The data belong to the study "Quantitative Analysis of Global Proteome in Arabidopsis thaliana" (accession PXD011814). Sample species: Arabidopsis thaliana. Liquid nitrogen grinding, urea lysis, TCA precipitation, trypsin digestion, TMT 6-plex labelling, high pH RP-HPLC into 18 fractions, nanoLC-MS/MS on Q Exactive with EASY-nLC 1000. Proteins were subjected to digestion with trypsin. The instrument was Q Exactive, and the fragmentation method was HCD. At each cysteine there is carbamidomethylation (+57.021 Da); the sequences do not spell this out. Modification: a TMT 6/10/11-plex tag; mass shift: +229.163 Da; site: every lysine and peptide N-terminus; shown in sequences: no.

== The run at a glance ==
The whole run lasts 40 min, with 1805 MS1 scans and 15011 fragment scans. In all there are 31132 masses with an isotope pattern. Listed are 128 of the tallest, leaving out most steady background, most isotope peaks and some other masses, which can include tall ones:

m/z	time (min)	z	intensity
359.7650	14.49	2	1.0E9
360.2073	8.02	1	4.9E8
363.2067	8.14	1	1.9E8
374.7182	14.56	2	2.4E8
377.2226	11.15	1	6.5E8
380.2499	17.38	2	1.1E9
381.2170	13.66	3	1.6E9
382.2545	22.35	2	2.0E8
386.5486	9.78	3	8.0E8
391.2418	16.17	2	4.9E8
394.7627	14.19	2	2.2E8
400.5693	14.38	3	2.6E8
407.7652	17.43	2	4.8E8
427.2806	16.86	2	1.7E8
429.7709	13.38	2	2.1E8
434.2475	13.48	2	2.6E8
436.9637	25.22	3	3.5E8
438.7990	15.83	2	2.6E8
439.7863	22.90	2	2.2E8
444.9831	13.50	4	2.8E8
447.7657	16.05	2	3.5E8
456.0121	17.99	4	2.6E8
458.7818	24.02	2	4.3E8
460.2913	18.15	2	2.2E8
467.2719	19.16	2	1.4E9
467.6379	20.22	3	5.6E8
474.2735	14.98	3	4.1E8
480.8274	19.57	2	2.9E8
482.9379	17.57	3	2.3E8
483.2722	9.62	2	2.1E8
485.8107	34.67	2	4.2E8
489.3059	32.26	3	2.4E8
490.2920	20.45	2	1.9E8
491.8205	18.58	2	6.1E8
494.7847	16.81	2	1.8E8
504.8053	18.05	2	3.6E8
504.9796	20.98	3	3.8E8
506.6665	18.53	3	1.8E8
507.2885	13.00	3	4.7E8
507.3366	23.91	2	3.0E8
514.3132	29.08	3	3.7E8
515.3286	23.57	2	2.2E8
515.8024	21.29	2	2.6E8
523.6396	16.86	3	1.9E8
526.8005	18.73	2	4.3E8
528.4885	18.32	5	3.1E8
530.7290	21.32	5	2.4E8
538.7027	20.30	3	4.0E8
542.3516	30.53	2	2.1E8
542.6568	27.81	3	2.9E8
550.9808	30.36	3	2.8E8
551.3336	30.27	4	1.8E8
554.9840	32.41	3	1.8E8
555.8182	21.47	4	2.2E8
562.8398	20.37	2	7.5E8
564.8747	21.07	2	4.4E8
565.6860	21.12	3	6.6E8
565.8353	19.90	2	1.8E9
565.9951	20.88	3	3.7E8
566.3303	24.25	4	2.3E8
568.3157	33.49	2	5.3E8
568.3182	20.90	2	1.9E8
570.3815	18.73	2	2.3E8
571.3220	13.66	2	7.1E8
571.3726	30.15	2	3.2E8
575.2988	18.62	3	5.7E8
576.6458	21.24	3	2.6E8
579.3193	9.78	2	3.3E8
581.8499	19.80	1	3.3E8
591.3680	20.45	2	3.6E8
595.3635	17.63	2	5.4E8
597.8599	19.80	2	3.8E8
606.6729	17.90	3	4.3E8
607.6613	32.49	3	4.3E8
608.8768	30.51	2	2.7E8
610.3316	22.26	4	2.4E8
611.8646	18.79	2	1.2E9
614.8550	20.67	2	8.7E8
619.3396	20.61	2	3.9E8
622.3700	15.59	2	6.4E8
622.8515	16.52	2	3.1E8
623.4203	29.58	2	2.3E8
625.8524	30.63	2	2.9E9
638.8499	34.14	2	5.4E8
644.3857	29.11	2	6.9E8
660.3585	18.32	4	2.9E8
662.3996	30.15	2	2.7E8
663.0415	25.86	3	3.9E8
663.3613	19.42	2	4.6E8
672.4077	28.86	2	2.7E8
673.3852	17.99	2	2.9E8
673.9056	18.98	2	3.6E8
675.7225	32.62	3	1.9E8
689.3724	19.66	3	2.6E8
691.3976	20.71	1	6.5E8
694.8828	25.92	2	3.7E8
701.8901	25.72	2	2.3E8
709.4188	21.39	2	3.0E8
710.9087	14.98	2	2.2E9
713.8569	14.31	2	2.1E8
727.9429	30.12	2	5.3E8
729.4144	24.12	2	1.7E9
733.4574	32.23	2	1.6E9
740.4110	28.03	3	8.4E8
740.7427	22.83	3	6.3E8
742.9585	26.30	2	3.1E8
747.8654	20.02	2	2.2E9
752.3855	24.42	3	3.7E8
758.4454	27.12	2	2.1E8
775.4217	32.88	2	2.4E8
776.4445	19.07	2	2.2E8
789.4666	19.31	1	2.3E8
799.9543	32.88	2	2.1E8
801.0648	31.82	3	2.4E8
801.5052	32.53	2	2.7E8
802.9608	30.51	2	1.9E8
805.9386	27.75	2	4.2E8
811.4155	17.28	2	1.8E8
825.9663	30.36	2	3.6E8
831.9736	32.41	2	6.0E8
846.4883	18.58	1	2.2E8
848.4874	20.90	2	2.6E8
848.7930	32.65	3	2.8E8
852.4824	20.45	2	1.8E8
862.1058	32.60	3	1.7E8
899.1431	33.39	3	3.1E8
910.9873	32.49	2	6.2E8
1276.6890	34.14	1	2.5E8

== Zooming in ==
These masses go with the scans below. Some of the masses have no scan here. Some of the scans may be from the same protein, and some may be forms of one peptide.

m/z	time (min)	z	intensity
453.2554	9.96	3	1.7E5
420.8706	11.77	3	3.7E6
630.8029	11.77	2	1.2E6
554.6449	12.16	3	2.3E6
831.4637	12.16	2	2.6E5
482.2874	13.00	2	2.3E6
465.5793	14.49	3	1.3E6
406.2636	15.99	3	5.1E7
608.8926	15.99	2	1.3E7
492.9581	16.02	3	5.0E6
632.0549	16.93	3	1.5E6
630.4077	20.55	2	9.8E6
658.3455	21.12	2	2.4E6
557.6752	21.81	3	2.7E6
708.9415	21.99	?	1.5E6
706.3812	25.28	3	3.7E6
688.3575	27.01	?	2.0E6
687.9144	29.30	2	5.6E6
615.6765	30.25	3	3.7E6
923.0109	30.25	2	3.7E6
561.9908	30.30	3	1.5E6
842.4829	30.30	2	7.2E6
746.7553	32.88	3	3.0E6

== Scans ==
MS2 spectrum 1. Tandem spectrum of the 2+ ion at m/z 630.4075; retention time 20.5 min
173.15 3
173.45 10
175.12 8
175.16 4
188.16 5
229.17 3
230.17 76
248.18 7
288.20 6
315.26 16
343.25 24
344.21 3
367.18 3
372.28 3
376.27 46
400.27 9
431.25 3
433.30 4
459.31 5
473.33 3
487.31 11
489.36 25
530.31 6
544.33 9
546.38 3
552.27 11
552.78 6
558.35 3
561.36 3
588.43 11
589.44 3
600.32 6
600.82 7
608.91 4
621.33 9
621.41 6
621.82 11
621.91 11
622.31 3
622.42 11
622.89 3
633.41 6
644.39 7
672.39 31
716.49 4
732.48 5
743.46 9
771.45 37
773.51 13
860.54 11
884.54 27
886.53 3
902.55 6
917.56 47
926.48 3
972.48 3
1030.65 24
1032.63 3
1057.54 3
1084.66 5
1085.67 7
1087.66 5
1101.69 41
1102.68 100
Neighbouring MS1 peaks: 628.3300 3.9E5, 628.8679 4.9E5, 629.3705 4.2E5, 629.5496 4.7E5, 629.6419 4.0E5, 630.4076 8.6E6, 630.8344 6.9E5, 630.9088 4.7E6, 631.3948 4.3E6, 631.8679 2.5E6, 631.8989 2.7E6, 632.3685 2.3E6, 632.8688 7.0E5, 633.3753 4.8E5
Match: LGSGQVIK
Assignment confidence: 0.99
Source protein: Peptidyl-prolyl cis-trans isomerase FKBP15-2 (FKBP15-2, Q38936)
Ions assigned:
230.17	tag ion
315.26	a(1)
343.25	b(1)
372.28	a(2)
376.27	y(1)
400.27	b(2)
459.31	a(3)
487.31	b(3)
489.36	y(2)
544.33	b(4)
588.43	y(3)
644.39	a(5)
672.39	b(5)
716.49	y(4)
743.46	a(6)
771.45	b(6)
773.51	y(5)
860.54	y(6)
884.54	b(7)
917.56	y(7)
Probably co-isolated: NSVVSLGK, 2+, precursor 631.40. Ions: b(2) 431.25, y(2) 433.30, b(3) 530.31, y(3) 546.38, y(4) 633.41, y(5) 732.48

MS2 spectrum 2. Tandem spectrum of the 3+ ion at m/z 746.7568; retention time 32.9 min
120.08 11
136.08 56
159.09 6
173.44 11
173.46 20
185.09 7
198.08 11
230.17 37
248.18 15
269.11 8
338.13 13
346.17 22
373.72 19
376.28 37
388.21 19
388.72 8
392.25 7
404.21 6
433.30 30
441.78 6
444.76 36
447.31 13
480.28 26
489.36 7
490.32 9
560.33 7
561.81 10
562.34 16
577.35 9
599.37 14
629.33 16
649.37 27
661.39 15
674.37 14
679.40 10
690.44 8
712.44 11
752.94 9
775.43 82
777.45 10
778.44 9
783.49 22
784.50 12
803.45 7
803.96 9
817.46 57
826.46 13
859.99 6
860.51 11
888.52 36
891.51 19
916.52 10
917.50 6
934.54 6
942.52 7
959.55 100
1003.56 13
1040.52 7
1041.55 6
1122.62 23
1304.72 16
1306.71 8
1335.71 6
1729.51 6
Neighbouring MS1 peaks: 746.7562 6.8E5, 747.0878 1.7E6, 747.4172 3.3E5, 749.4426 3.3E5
Match: FLGNNLAYLSVAPSEGK
Assignment confidence: 0.99
Source protein: Dolichyl-diphosphooligosaccharide--protein glycosyltransferase subunit 1A (OST1A, Q9SFX3)
Ions assigned:
120.08	Imm-F
136.08	Imm-Y
185.09	internal PS
230.17	tag ion
373.72	y(5)++
376.28	y(1)
433.30	y(2)
490.32	b(2)
562.34	y(3)
649.37	y(4)
661.39	b(4)
775.43	b(5)
817.46	y(6)
888.52	b(6)
916.52	y(7)
942.52	b(7)-NH3
959.55	b(7)
1003.56	y(8)
1122.62	b(8)
1304.72	b(10)-H2O

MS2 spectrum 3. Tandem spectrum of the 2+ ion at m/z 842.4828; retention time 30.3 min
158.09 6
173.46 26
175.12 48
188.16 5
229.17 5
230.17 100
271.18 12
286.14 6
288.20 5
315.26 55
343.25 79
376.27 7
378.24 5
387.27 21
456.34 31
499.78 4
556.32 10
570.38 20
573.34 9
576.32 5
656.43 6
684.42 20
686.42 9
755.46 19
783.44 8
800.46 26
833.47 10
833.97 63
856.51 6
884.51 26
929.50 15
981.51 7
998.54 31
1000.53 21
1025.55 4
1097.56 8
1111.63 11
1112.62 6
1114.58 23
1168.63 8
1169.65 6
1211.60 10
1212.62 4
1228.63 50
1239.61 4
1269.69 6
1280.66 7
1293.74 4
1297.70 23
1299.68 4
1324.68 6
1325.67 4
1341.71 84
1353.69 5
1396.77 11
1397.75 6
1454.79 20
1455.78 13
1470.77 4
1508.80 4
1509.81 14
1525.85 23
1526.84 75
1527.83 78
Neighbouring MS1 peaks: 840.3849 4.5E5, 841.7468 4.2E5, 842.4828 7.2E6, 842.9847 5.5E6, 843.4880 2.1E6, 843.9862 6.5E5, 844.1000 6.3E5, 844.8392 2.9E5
Match: ILNNAENLGEVLR
Assignment confidence: 0.99
Source protein: Transmembrane 9 superfamily member 7 (TMN7, Q9LIC2)
Ions assigned:
158.09	y(1)-NH3
175.12	y(1)
230.17	tag ion
271.18	y(2)-NH3
286.14	internal GEV
288.20	y(2)
315.26	a(1)
343.25	b(1)
387.27	y(3)
456.34	b(2)
556.32	y(5)-NH3
570.38	b(3)
573.34	y(5)
684.42	b(4)
686.42	y(6)
755.46	b(5)
783.44	y(7)-NH3
800.46	y(7)
833.47	precursor-H2O++
833.97	precursor-NH3++
856.51	a(6)
884.51	b(6)
929.50	y(8)
981.51	b(7)-NH3
998.54	b(7)
1000.53	y(9)
1097.56	y(10)-NH3
1111.63	b(8)
1114.58	y(10)
1168.63	b(9)
1211.60	y(11)-NH3
1228.63	y(11)
1269.69	a(10)
1280.66	b(10)-NH3
1297.70	b(10)
1324.68	y(12)-NH3
1341.71	y(12)
1396.77	b(11)

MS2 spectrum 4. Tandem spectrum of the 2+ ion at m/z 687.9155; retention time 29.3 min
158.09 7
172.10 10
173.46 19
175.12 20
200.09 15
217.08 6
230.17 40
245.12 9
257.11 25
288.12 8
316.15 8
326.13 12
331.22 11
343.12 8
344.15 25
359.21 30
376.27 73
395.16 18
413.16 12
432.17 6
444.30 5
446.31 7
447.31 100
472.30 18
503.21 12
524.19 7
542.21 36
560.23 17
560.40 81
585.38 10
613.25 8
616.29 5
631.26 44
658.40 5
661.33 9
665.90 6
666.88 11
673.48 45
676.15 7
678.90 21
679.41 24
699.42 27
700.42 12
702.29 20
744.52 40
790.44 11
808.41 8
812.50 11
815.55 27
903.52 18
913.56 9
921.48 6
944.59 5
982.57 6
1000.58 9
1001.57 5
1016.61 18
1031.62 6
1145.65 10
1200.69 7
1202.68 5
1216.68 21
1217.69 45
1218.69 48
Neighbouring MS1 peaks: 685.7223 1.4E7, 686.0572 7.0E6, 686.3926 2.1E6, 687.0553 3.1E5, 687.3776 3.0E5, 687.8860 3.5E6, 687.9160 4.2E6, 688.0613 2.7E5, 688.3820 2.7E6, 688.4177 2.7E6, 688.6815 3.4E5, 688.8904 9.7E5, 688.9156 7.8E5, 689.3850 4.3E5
Match: EILNLTSLSR
Assignment confidence: 0.90
Source protein: Putative clathrin assembly protein At2g25430 (At2g25430, Q8LF20)
Ions assigned:
158.09	y(1)-NH3
175.12	y(1)
230.17	tag ion
245.12	y(2)-NH3
331.22	a(1)
359.21	b(1)
444.30	a(2)
472.30	b(2)
585.38	b(3)
658.40	y(6)-H2O
678.90	precursor-H2O++
679.41	precursor-NH3++
699.42	b(4)
790.44	y(7)
812.50	b(5)
903.52	y(8)
913.56	b(6)
982.57	b(7)-H2O
1000.58	b(7)
1016.61	y(9)
1200.69	b(9)

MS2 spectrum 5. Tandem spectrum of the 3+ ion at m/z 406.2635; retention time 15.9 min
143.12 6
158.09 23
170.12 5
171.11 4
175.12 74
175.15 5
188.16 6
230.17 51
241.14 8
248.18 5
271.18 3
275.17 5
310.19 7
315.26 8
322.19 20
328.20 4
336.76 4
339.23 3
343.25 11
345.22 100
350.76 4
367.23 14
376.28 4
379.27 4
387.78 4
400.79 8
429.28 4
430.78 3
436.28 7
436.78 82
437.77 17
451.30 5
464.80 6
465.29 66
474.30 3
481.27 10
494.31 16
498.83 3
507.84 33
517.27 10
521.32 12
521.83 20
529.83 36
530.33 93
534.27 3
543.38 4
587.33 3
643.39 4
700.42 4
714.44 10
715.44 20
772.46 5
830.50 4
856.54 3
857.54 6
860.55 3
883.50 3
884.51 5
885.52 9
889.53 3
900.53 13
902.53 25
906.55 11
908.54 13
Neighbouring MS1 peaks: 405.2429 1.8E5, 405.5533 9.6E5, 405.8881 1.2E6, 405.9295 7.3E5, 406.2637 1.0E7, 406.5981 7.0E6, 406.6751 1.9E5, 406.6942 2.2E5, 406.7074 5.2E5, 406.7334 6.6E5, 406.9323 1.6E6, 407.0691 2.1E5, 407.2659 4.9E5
Match: LKGDGLR
Assignment confidence: 0.99
Source protein: NAD(P)-binding Rossmann-fold superfamily protein (At4g18810, F4JRN8)
Ions assigned:
143.12	internal GL-CO
158.09	y(1)-NH3
171.11	internal GL
175.12	y(1)
230.17	tag ion
271.18	y(2)-NH3
315.26	a(1)
328.20	y(3)-NH3
343.25	b(1)
345.22	y(3)
350.76	b(2)++
379.27	b(3)++
436.78	b(4)++
437.77	y(6)++
465.29	b(5)++
517.27	y(5)
587.33	internal KGDG

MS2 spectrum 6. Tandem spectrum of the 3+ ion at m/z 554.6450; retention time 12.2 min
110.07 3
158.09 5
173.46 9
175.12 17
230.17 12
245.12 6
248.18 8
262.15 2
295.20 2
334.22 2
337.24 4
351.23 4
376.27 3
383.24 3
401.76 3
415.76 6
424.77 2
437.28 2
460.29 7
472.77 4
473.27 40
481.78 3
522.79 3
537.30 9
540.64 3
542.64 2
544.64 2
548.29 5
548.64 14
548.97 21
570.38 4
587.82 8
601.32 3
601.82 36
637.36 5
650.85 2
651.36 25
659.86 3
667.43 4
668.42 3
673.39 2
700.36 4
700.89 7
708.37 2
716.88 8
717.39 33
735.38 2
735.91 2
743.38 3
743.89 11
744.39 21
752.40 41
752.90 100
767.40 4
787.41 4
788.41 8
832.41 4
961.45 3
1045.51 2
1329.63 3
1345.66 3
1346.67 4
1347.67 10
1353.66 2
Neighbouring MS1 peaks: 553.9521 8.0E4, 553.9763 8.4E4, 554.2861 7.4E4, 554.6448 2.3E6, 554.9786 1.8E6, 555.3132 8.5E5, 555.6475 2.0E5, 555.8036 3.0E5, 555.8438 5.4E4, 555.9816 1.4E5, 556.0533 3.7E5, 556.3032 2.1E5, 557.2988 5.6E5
Match: NKEDQEVVSR
Assignment confidence: 0.99
Source protein: DExH-box ATP-dependent RNA helicase DExH3 (At1g48650, F4HYJ7)
Ions assigned:
158.09	y(1)-NH3
175.12	y(1)
230.17	tag ion
245.12	y(2)-NH3
262.15	y(2)
351.23	b(2)++
415.76	b(3)++
460.29	y(4)
473.27	b(4)++
537.30	b(5)++
548.64	precursor-H2O+++
548.97	precursor-NH3+++
601.82	b(6)++
650.85	y(9)-H2O++
651.36	b(7)++
659.86	y(9)++
700.36	y(6)-NH3
700.89	b(8)++
717.39	y(6)
735.91	b(9)-NH3++
832.41	y(7)
961.45	y(8)

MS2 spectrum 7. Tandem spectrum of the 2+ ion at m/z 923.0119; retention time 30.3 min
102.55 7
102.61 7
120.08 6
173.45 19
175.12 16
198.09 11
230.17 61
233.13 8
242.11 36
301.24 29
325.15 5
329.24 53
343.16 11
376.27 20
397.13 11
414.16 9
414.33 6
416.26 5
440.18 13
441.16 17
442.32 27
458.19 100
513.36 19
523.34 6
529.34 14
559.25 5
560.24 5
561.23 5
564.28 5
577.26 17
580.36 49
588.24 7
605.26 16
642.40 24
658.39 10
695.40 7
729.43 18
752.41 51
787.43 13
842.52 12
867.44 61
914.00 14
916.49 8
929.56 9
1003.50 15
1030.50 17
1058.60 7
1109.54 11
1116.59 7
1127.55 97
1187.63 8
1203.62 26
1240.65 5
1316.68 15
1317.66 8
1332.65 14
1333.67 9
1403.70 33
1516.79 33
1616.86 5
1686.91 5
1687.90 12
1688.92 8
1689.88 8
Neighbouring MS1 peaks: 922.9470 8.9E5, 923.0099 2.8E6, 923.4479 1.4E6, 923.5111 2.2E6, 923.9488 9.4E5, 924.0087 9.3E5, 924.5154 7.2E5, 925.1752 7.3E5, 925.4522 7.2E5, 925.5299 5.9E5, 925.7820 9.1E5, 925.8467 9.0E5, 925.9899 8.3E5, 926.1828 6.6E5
Match: VIAESLSEEEIAGLR
Assignment confidence: 0.99
Source protein: Calcium-dependent protein kinase 5 (CPK5, Q38871) (or a close relative)
Ions assigned:
175.12	y(1)
230.17	tag ion
301.24	a(1)
329.24	b(1)
414.33	a(2)
416.26	y(4)
442.32	b(2)
513.36	b(3)
529.34	y(5)
642.40	b(4)
658.39	y(6)
729.43	b(5)
787.43	y(7)
842.52	b(6)
914.00	precursor-H2O++
1003.50	y(9)
1058.60	b(8)
1116.59	y(10)
1187.63	b(9)
1203.62	y(11)
1316.68	b(10)
1332.65	y(12)
1403.70	y(13)
1516.79	y(14)

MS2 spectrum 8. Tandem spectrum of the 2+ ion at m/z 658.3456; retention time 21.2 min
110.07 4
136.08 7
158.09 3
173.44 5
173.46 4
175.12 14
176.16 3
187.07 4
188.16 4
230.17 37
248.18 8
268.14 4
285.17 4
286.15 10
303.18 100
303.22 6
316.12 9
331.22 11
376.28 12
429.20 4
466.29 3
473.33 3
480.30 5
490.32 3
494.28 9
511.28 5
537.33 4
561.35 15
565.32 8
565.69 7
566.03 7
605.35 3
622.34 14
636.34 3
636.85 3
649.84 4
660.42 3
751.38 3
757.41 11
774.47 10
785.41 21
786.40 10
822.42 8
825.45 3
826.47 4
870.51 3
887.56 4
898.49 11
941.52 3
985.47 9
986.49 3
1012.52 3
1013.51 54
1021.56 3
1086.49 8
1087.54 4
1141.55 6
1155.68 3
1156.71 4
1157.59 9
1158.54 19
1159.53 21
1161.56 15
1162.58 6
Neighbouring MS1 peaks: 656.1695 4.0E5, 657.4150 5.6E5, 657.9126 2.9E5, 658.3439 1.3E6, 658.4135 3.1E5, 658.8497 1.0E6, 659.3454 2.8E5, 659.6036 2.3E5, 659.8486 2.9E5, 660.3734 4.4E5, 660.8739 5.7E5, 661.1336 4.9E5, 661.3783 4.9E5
Match: TYAGYLDQR
Assignment confidence: 0.99
Source protein: Putative clathrin assembly protein At2g25430 (At2g25430, Q8LF20)
Ions assigned:
136.08	Imm-Y
158.09	y(1)-NH3
175.12	y(1)
230.17	tag ion
285.17	y(2)-H2O
286.15	y(2)-NH3
303.18	y(2)
303.22	a(1)
331.22	b(1)
466.29	a(2)
494.28	b(2)
537.33	a(3)
565.32	b(3)
622.34	b(4)
649.84	precursor-NH3++
751.38	y(6)
757.41	a(5)
785.41	b(5)
822.42	y(7)
898.49	b(6)
985.47	y(8)
1013.51	b(7)

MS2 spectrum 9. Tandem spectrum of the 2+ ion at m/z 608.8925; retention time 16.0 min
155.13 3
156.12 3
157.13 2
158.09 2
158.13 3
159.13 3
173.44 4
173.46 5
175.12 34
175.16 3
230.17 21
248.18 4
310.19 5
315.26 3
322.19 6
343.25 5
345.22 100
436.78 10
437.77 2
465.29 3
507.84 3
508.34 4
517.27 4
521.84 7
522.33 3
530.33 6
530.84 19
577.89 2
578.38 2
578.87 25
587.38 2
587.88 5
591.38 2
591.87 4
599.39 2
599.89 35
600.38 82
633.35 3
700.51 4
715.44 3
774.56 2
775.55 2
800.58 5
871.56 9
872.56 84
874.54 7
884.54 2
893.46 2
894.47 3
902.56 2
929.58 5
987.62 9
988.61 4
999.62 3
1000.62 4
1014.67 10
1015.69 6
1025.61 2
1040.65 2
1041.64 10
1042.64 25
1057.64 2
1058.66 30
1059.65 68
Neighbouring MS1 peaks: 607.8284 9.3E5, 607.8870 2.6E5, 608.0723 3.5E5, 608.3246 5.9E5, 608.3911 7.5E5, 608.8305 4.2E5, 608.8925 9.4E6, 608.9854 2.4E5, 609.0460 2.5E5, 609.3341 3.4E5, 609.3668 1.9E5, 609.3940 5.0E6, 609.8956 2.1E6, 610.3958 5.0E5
Same neutral mass as scan 5, in a different charge state and at about the same time. The peaks in common include that scan's b(1), b(4)++, b(5)++, y(1), y(3), y(5) and y(6)++.
Match: LKGDGLR
Assignment confidence: 0.85
Source protein: NAD(P)-binding Rossmann-fold superfamily protein (At4g18810, F4JRN8)
Ions assigned:
158.09	y(1)-NH3
175.12	y(1)
230.17	tag ion
315.26	a(1)
343.25	b(1)
345.22	y(3)
436.78	b(4)++
437.77	y(6)++
465.29	b(5)++
517.27	y(5)
521.84	b(6)++
599.89	precursor-H2O++
600.38	precursor-NH3++
700.51	b(2)
872.56	b(4)
874.54	y(6)
929.58	b(5)

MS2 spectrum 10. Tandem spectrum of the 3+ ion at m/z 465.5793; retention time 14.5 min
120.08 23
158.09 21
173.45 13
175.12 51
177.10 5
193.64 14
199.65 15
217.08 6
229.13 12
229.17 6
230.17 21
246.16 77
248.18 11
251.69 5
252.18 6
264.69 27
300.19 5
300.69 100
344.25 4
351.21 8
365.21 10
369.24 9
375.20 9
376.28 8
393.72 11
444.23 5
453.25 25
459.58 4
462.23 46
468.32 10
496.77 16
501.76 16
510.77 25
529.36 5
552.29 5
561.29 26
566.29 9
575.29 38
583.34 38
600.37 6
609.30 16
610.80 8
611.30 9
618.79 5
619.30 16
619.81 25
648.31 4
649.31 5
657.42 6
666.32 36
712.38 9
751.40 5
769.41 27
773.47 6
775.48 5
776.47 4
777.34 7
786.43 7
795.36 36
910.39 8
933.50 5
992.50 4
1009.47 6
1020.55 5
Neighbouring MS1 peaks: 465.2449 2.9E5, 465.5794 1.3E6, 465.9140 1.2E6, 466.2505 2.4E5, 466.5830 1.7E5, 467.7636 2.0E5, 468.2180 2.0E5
Match: RVDEGFSEAR
Assignment confidence: 0.99
Source protein: FG-GAP repeat-containing protein (NERD1, F4J381)
Ions assigned:
120.08	Imm-F
158.09	y(1)-NH3
175.12	y(1)
193.64	b(1)++
229.13	y(2)-NH3
230.17	tag ion
246.16	y(2)
300.69	b(3)++
365.21	b(4)++
375.20	y(3)
393.72	b(5)++
459.58	precursor-H2O+++
462.23	y(4)
468.32	b(2)-NH3
501.76	b(7)-H2O++
510.77	b(7)++
566.29	b(8)-H2O++
575.29	b(8)++
583.34	b(3)-NH3
600.37	b(3)
609.30	y(5)
610.80	b(9)++
611.30	b(9)++ 13C
648.31	y(6)-H2O
666.32	y(6)
712.38	b(4)-NH3
769.41	b(5)-NH3
786.43	b(5)
795.36	y(7)
910.39	y(8)
933.50	b(6)
1009.47	y(9)

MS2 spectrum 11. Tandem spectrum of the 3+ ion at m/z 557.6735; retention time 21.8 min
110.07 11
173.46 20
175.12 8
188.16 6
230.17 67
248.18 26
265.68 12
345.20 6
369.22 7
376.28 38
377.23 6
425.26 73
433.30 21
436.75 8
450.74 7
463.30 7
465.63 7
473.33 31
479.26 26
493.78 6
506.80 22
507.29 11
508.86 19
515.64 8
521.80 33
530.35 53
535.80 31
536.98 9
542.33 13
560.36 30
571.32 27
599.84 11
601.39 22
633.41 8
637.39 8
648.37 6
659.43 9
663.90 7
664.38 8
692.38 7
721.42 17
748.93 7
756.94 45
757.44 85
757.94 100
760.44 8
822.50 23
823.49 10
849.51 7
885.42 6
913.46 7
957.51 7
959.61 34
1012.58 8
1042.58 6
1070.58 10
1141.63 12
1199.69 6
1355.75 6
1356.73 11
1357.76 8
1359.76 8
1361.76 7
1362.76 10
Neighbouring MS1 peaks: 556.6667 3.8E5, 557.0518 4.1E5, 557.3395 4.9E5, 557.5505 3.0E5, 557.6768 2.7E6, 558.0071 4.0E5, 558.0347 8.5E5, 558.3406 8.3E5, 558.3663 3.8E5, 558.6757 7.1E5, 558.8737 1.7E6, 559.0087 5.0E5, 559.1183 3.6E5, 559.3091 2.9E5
Match: FKDYVSPK
Assignment confidence: 0.99
Source protein: Probable galactinol--sucrose galactosyltransferase 5 (RFS5, Q9FND9)
Ions assigned:
230.17	tag ion
376.28	y(1)
377.23	b(1)
425.26	b(3)++
473.33	y(2)
506.80	b(4)++
560.36	y(3)
599.84	b(6)++
648.37	b(7)++
659.43	y(4)
822.50	y(5)
849.51	b(3)
1012.58	b(4)

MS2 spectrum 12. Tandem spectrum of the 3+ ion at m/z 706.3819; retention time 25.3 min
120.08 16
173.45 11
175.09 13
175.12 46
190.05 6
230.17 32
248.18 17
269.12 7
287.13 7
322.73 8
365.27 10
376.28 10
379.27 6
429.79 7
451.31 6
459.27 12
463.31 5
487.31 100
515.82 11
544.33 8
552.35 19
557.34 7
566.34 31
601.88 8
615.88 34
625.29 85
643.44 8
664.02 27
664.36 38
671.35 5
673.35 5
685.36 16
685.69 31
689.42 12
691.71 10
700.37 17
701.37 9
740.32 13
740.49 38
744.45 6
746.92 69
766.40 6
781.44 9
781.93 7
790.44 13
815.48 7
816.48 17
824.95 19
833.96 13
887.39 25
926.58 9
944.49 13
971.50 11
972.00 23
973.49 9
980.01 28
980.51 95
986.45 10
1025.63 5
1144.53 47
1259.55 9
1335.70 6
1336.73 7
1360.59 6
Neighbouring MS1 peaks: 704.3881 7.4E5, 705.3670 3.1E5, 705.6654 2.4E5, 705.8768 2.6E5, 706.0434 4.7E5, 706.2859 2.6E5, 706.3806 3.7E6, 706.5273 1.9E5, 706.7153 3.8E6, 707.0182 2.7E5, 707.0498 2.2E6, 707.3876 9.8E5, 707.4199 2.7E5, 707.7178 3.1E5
Match: GKLTDGTVFDSSFER
Assignment confidence: 0.99
Source protein: Peptidyl-prolyl cis-trans isomerase FKBP15-2 (FKBP15-2, Q38936) (or a close relative)
Ions assigned:
120.08	Imm-F
175.12	y(1)
230.17	tag ion
287.13	y(2)-NH3
322.73	b(2)++
379.27	b(3)++
429.79	b(4)++
487.31	b(5)++
515.82	b(6)++
557.34	b(7)-H2O++
566.34	b(7)++
615.88	b(8)++
625.29	y(5)
689.42	b(9)++
700.37	precursor-H2O+++
740.32	y(6)
746.92	b(10)++
781.44	b(11)-H2O++
781.93	b(11)-NH3++
790.44	b(11)++
824.95	b(12)-H2O++
833.96	b(12)++
887.39	y(7)
972.00	b(14)++
986.45	y(8)
1144.53	y(10)
1259.55	y(11)
1360.59	y(12)

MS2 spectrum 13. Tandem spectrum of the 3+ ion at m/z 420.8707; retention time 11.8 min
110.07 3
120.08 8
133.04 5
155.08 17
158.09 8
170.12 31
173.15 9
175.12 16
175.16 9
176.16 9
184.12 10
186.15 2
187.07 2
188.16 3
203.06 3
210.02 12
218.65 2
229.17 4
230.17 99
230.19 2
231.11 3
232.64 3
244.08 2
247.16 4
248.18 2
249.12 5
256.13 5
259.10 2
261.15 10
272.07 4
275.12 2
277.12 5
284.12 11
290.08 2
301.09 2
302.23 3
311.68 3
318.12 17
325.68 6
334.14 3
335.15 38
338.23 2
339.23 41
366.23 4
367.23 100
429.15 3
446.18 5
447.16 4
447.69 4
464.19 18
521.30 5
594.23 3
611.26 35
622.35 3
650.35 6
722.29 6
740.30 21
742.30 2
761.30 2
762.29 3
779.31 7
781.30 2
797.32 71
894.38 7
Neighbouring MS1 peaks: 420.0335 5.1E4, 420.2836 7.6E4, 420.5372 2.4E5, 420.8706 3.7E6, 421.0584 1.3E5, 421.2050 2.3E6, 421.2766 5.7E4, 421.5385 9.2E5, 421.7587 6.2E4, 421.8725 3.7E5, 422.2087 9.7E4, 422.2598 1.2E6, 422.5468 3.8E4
Match: HPGEFECR
Assignment confidence: 0.99
Source protein: FG-GAP repeat-containing protein (NERD1, F4J381)
Ions assigned:
110.07	Imm-H
120.08	Imm-F
133.04	Imm-C(cam)
155.08	internal PG
158.09	y(1)-NH3
175.12	y(1)
184.12	b(1)++
187.07	internal GE
230.17	tag ion
232.64	b(2)++
249.12	internal EF-CO
259.10	internal EF-H2O
261.15	b(3)++
277.12	internal EF
284.12	internal PGE
318.12	y(2)-NH3
325.68	b(4)++
334.14	internal GEF
335.15	y(2)
339.23	a(1)
367.23	b(1)
446.18	y(3)-H2O
447.16	y(3)-NH3
447.69	y(7)++
464.19	y(3)
521.30	b(3)
594.23	y(4)-NH3
611.26	y(4)
650.35	b(4)
722.29	y(5)-H2O
740.30	y(5)
779.31	y(6)-H2O
797.32	y(6)
894.38	y(7)

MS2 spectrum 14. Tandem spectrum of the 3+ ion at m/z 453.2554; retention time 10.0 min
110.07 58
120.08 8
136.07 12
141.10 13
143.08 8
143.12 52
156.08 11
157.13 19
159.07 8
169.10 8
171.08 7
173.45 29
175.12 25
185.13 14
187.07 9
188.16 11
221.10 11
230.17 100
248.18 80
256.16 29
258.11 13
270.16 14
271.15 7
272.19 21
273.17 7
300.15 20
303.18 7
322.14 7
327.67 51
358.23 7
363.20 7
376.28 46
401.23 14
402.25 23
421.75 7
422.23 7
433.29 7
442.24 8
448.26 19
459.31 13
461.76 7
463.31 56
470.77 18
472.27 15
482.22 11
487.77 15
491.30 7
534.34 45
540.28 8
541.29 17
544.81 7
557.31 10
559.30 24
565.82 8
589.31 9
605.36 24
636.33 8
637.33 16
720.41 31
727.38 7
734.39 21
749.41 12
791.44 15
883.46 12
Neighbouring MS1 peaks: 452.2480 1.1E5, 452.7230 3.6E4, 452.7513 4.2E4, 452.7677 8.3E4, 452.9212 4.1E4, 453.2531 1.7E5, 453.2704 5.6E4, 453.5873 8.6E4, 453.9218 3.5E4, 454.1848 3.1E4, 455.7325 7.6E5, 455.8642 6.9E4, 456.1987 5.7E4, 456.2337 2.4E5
Match: ATHDVNDK
Assignment confidence: 0.65
Source protein: Transcription initiation factor IIE subunit beta (At4g20330, A0A178UVI2), if the peptide is right
Ions assigned:
110.07	Imm-H
230.17	tag ion
270.16	b(3)++
303.18	y(3)++
327.67	b(4)++
376.28	y(1)
402.25	b(2)
491.30	y(2)
636.33	b(4)-H2O

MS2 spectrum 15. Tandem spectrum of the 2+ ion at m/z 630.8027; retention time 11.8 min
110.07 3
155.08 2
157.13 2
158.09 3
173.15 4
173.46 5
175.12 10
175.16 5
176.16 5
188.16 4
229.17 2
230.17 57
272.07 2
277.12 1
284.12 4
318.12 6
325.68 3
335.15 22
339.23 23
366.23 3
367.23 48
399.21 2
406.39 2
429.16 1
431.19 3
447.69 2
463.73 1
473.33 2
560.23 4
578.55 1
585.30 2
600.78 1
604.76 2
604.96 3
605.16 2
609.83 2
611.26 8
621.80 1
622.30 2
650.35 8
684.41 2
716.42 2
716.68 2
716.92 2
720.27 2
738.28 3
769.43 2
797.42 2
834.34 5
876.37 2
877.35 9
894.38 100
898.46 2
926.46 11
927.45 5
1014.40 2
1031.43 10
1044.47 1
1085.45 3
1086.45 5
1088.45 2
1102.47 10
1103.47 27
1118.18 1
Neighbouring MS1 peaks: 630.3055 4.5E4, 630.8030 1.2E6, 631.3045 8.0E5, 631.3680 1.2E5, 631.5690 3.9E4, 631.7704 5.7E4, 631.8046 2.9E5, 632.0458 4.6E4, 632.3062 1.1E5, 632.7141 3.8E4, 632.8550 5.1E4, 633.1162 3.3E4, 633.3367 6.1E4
Same neutral mass as scan 13, in a different charge state and at about the same time. Recurring here: that scan's b(1), b(4), b(4)++, y(1), y(2), y(4), y(7) and y(7)++.
Match: HPGEFECR
Assignment confidence: 0.95
Source protein: FG-GAP repeat-containing protein (NERD1, F4J381)
Ions assigned:
110.07	Imm-H
155.08	internal PG
158.09	y(1)-NH3
175.12	y(1)
230.17	tag ion
277.12	internal EF
284.12	internal PGE
318.12	y(2)-NH3
325.68	b(4)++
335.15	y(2)
339.23	a(1)
367.23	b(1)
399.21	b(5)++
431.19	internal PGEF
447.69	y(7)++
463.73	b(6)++
560.23	internal PGEFE
611.26	y(4)
621.80	precursor-H2O++
622.30	precursor-NH3++
650.35	b(4)
797.42	b(5)
876.37	y(7)-H2O
877.35	y(7)-NH3
894.38	y(7)
898.46	a(6)
926.46	b(6)

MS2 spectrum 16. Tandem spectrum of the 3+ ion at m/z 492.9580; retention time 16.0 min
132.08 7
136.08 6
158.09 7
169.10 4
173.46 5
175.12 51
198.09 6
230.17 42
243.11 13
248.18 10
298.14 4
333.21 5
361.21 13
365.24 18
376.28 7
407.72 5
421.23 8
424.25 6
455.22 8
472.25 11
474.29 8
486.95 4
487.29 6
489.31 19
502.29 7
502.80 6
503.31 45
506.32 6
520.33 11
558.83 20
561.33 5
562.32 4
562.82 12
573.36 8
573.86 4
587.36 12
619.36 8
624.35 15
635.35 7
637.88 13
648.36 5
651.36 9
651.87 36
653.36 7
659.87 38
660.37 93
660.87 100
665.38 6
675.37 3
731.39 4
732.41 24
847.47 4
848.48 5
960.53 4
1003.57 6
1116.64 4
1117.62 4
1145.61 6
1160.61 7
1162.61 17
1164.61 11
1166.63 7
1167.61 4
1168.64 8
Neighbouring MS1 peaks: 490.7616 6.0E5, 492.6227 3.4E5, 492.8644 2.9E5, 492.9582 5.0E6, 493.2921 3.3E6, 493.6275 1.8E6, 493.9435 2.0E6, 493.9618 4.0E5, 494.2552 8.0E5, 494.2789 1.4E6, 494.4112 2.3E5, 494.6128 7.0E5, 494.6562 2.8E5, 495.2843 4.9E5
Match: MLSSKPAER
Assignment confidence: 0.99
Source protein: Calcium-dependent protein kinase 5 (CPK5, Q38871)
Ions assigned:
158.09	y(1)-NH3
175.12	y(1)
230.17	tag ion
298.14	internal PAE
333.21	a(1)
361.21	b(1)
455.22	y(4)-NH3
472.25	y(4)
474.29	b(2)
486.95	precursor-H2O+++
487.29	precursor-NH3+++
502.29	y(7)++
503.31	b(5)++
558.83	y(8)++
561.33	b(3)
587.36	b(7)++
648.36	b(4)
651.87	b(8)++
1003.57	y(7)

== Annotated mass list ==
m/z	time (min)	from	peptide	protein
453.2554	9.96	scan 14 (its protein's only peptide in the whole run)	ATHDVNDK (uncertain)	Transcription initiation factor IIE subunit beta (A0A178UVI2), if the peptide is right (rests on one peptide)
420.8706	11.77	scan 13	HPGEFECR	NERD1
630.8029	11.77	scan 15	HPGEFECR	NERD1
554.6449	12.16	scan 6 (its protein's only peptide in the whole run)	NKEDQEVVSR	At1g48650 (rests on one peptide)
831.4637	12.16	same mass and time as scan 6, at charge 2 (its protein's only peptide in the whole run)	NKEDQEVVSR	At1g48650 (rests on one peptide)
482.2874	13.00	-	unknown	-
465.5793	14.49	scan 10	RVDEGFSEAR	NERD1
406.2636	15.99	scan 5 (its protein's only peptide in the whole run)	LKGDGLR	NAD(P)-binding Rossmann-fold superfamily protein (F4JRN8) (rests on one peptide)
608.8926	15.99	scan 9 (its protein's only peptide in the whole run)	LKGDGLR	NAD(P)-binding Rossmann-fold superfamily protein (F4JRN8) (rests on one peptide)
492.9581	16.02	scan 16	MLSSKPAER	CPK5
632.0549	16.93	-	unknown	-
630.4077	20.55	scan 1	LGSGQVIK	FKBP15-2
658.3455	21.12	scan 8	TYAGYLDQR	At2g25430
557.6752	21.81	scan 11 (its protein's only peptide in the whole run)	FKDYVSPK	RFS5 (rests on one peptide)
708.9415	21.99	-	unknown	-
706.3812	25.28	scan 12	GKLTDGTVFDSSFER	FKBP15-2 (or a close relative)
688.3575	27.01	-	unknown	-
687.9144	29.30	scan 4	EILNLTSLSR	At2g25430
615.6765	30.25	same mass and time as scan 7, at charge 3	VIAESLSEEEIAGLR	CPK5 (or a close relative)
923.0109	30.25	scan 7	VIAESLSEEEIAGLR	CPK5 (or a close relative)
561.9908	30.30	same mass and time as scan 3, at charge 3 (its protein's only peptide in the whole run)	ILNNAENLGEVLR	TMN7 (rests on one peptide)
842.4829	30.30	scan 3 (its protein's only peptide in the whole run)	ILNNAENLGEVLR	TMN7 (rests on one peptide)
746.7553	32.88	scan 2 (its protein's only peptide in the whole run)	FLGNNLAYLSVAPSEGK	OST1A (rests on one peptide)

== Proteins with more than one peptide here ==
- Scans 1 and 12: 2 peptides of Peptidyl-prolyl cis-trans isomerase FKBP15-2 (FKBP15-2, Q38936). These scans cover residues 61-75 and 83-90 of its 163 residues. 1 of the peptides could also come from a close relative.
- Scans 4 and 8: 2 peptides of Putative clathrin assembly protein At2g25430 (At2g25430, Q8LF20). These scans cover residues 53-62 and 140-148 of its 653 residues.
- Scans 7 and 16: 2 peptides of Calcium-dependent protein kinase 5 (CPK5, Q38871). These scans cover residues 335-343 and 390-404 of its 556 residues. 1 of the peptides could also come from a close relative.
- Scans 10, 13 and 15: 2 peptides of FG-GAP repeat-containing protein (NERD1, F4J381). These scans cover residues 82-91 and 286-293 of its 698 residues.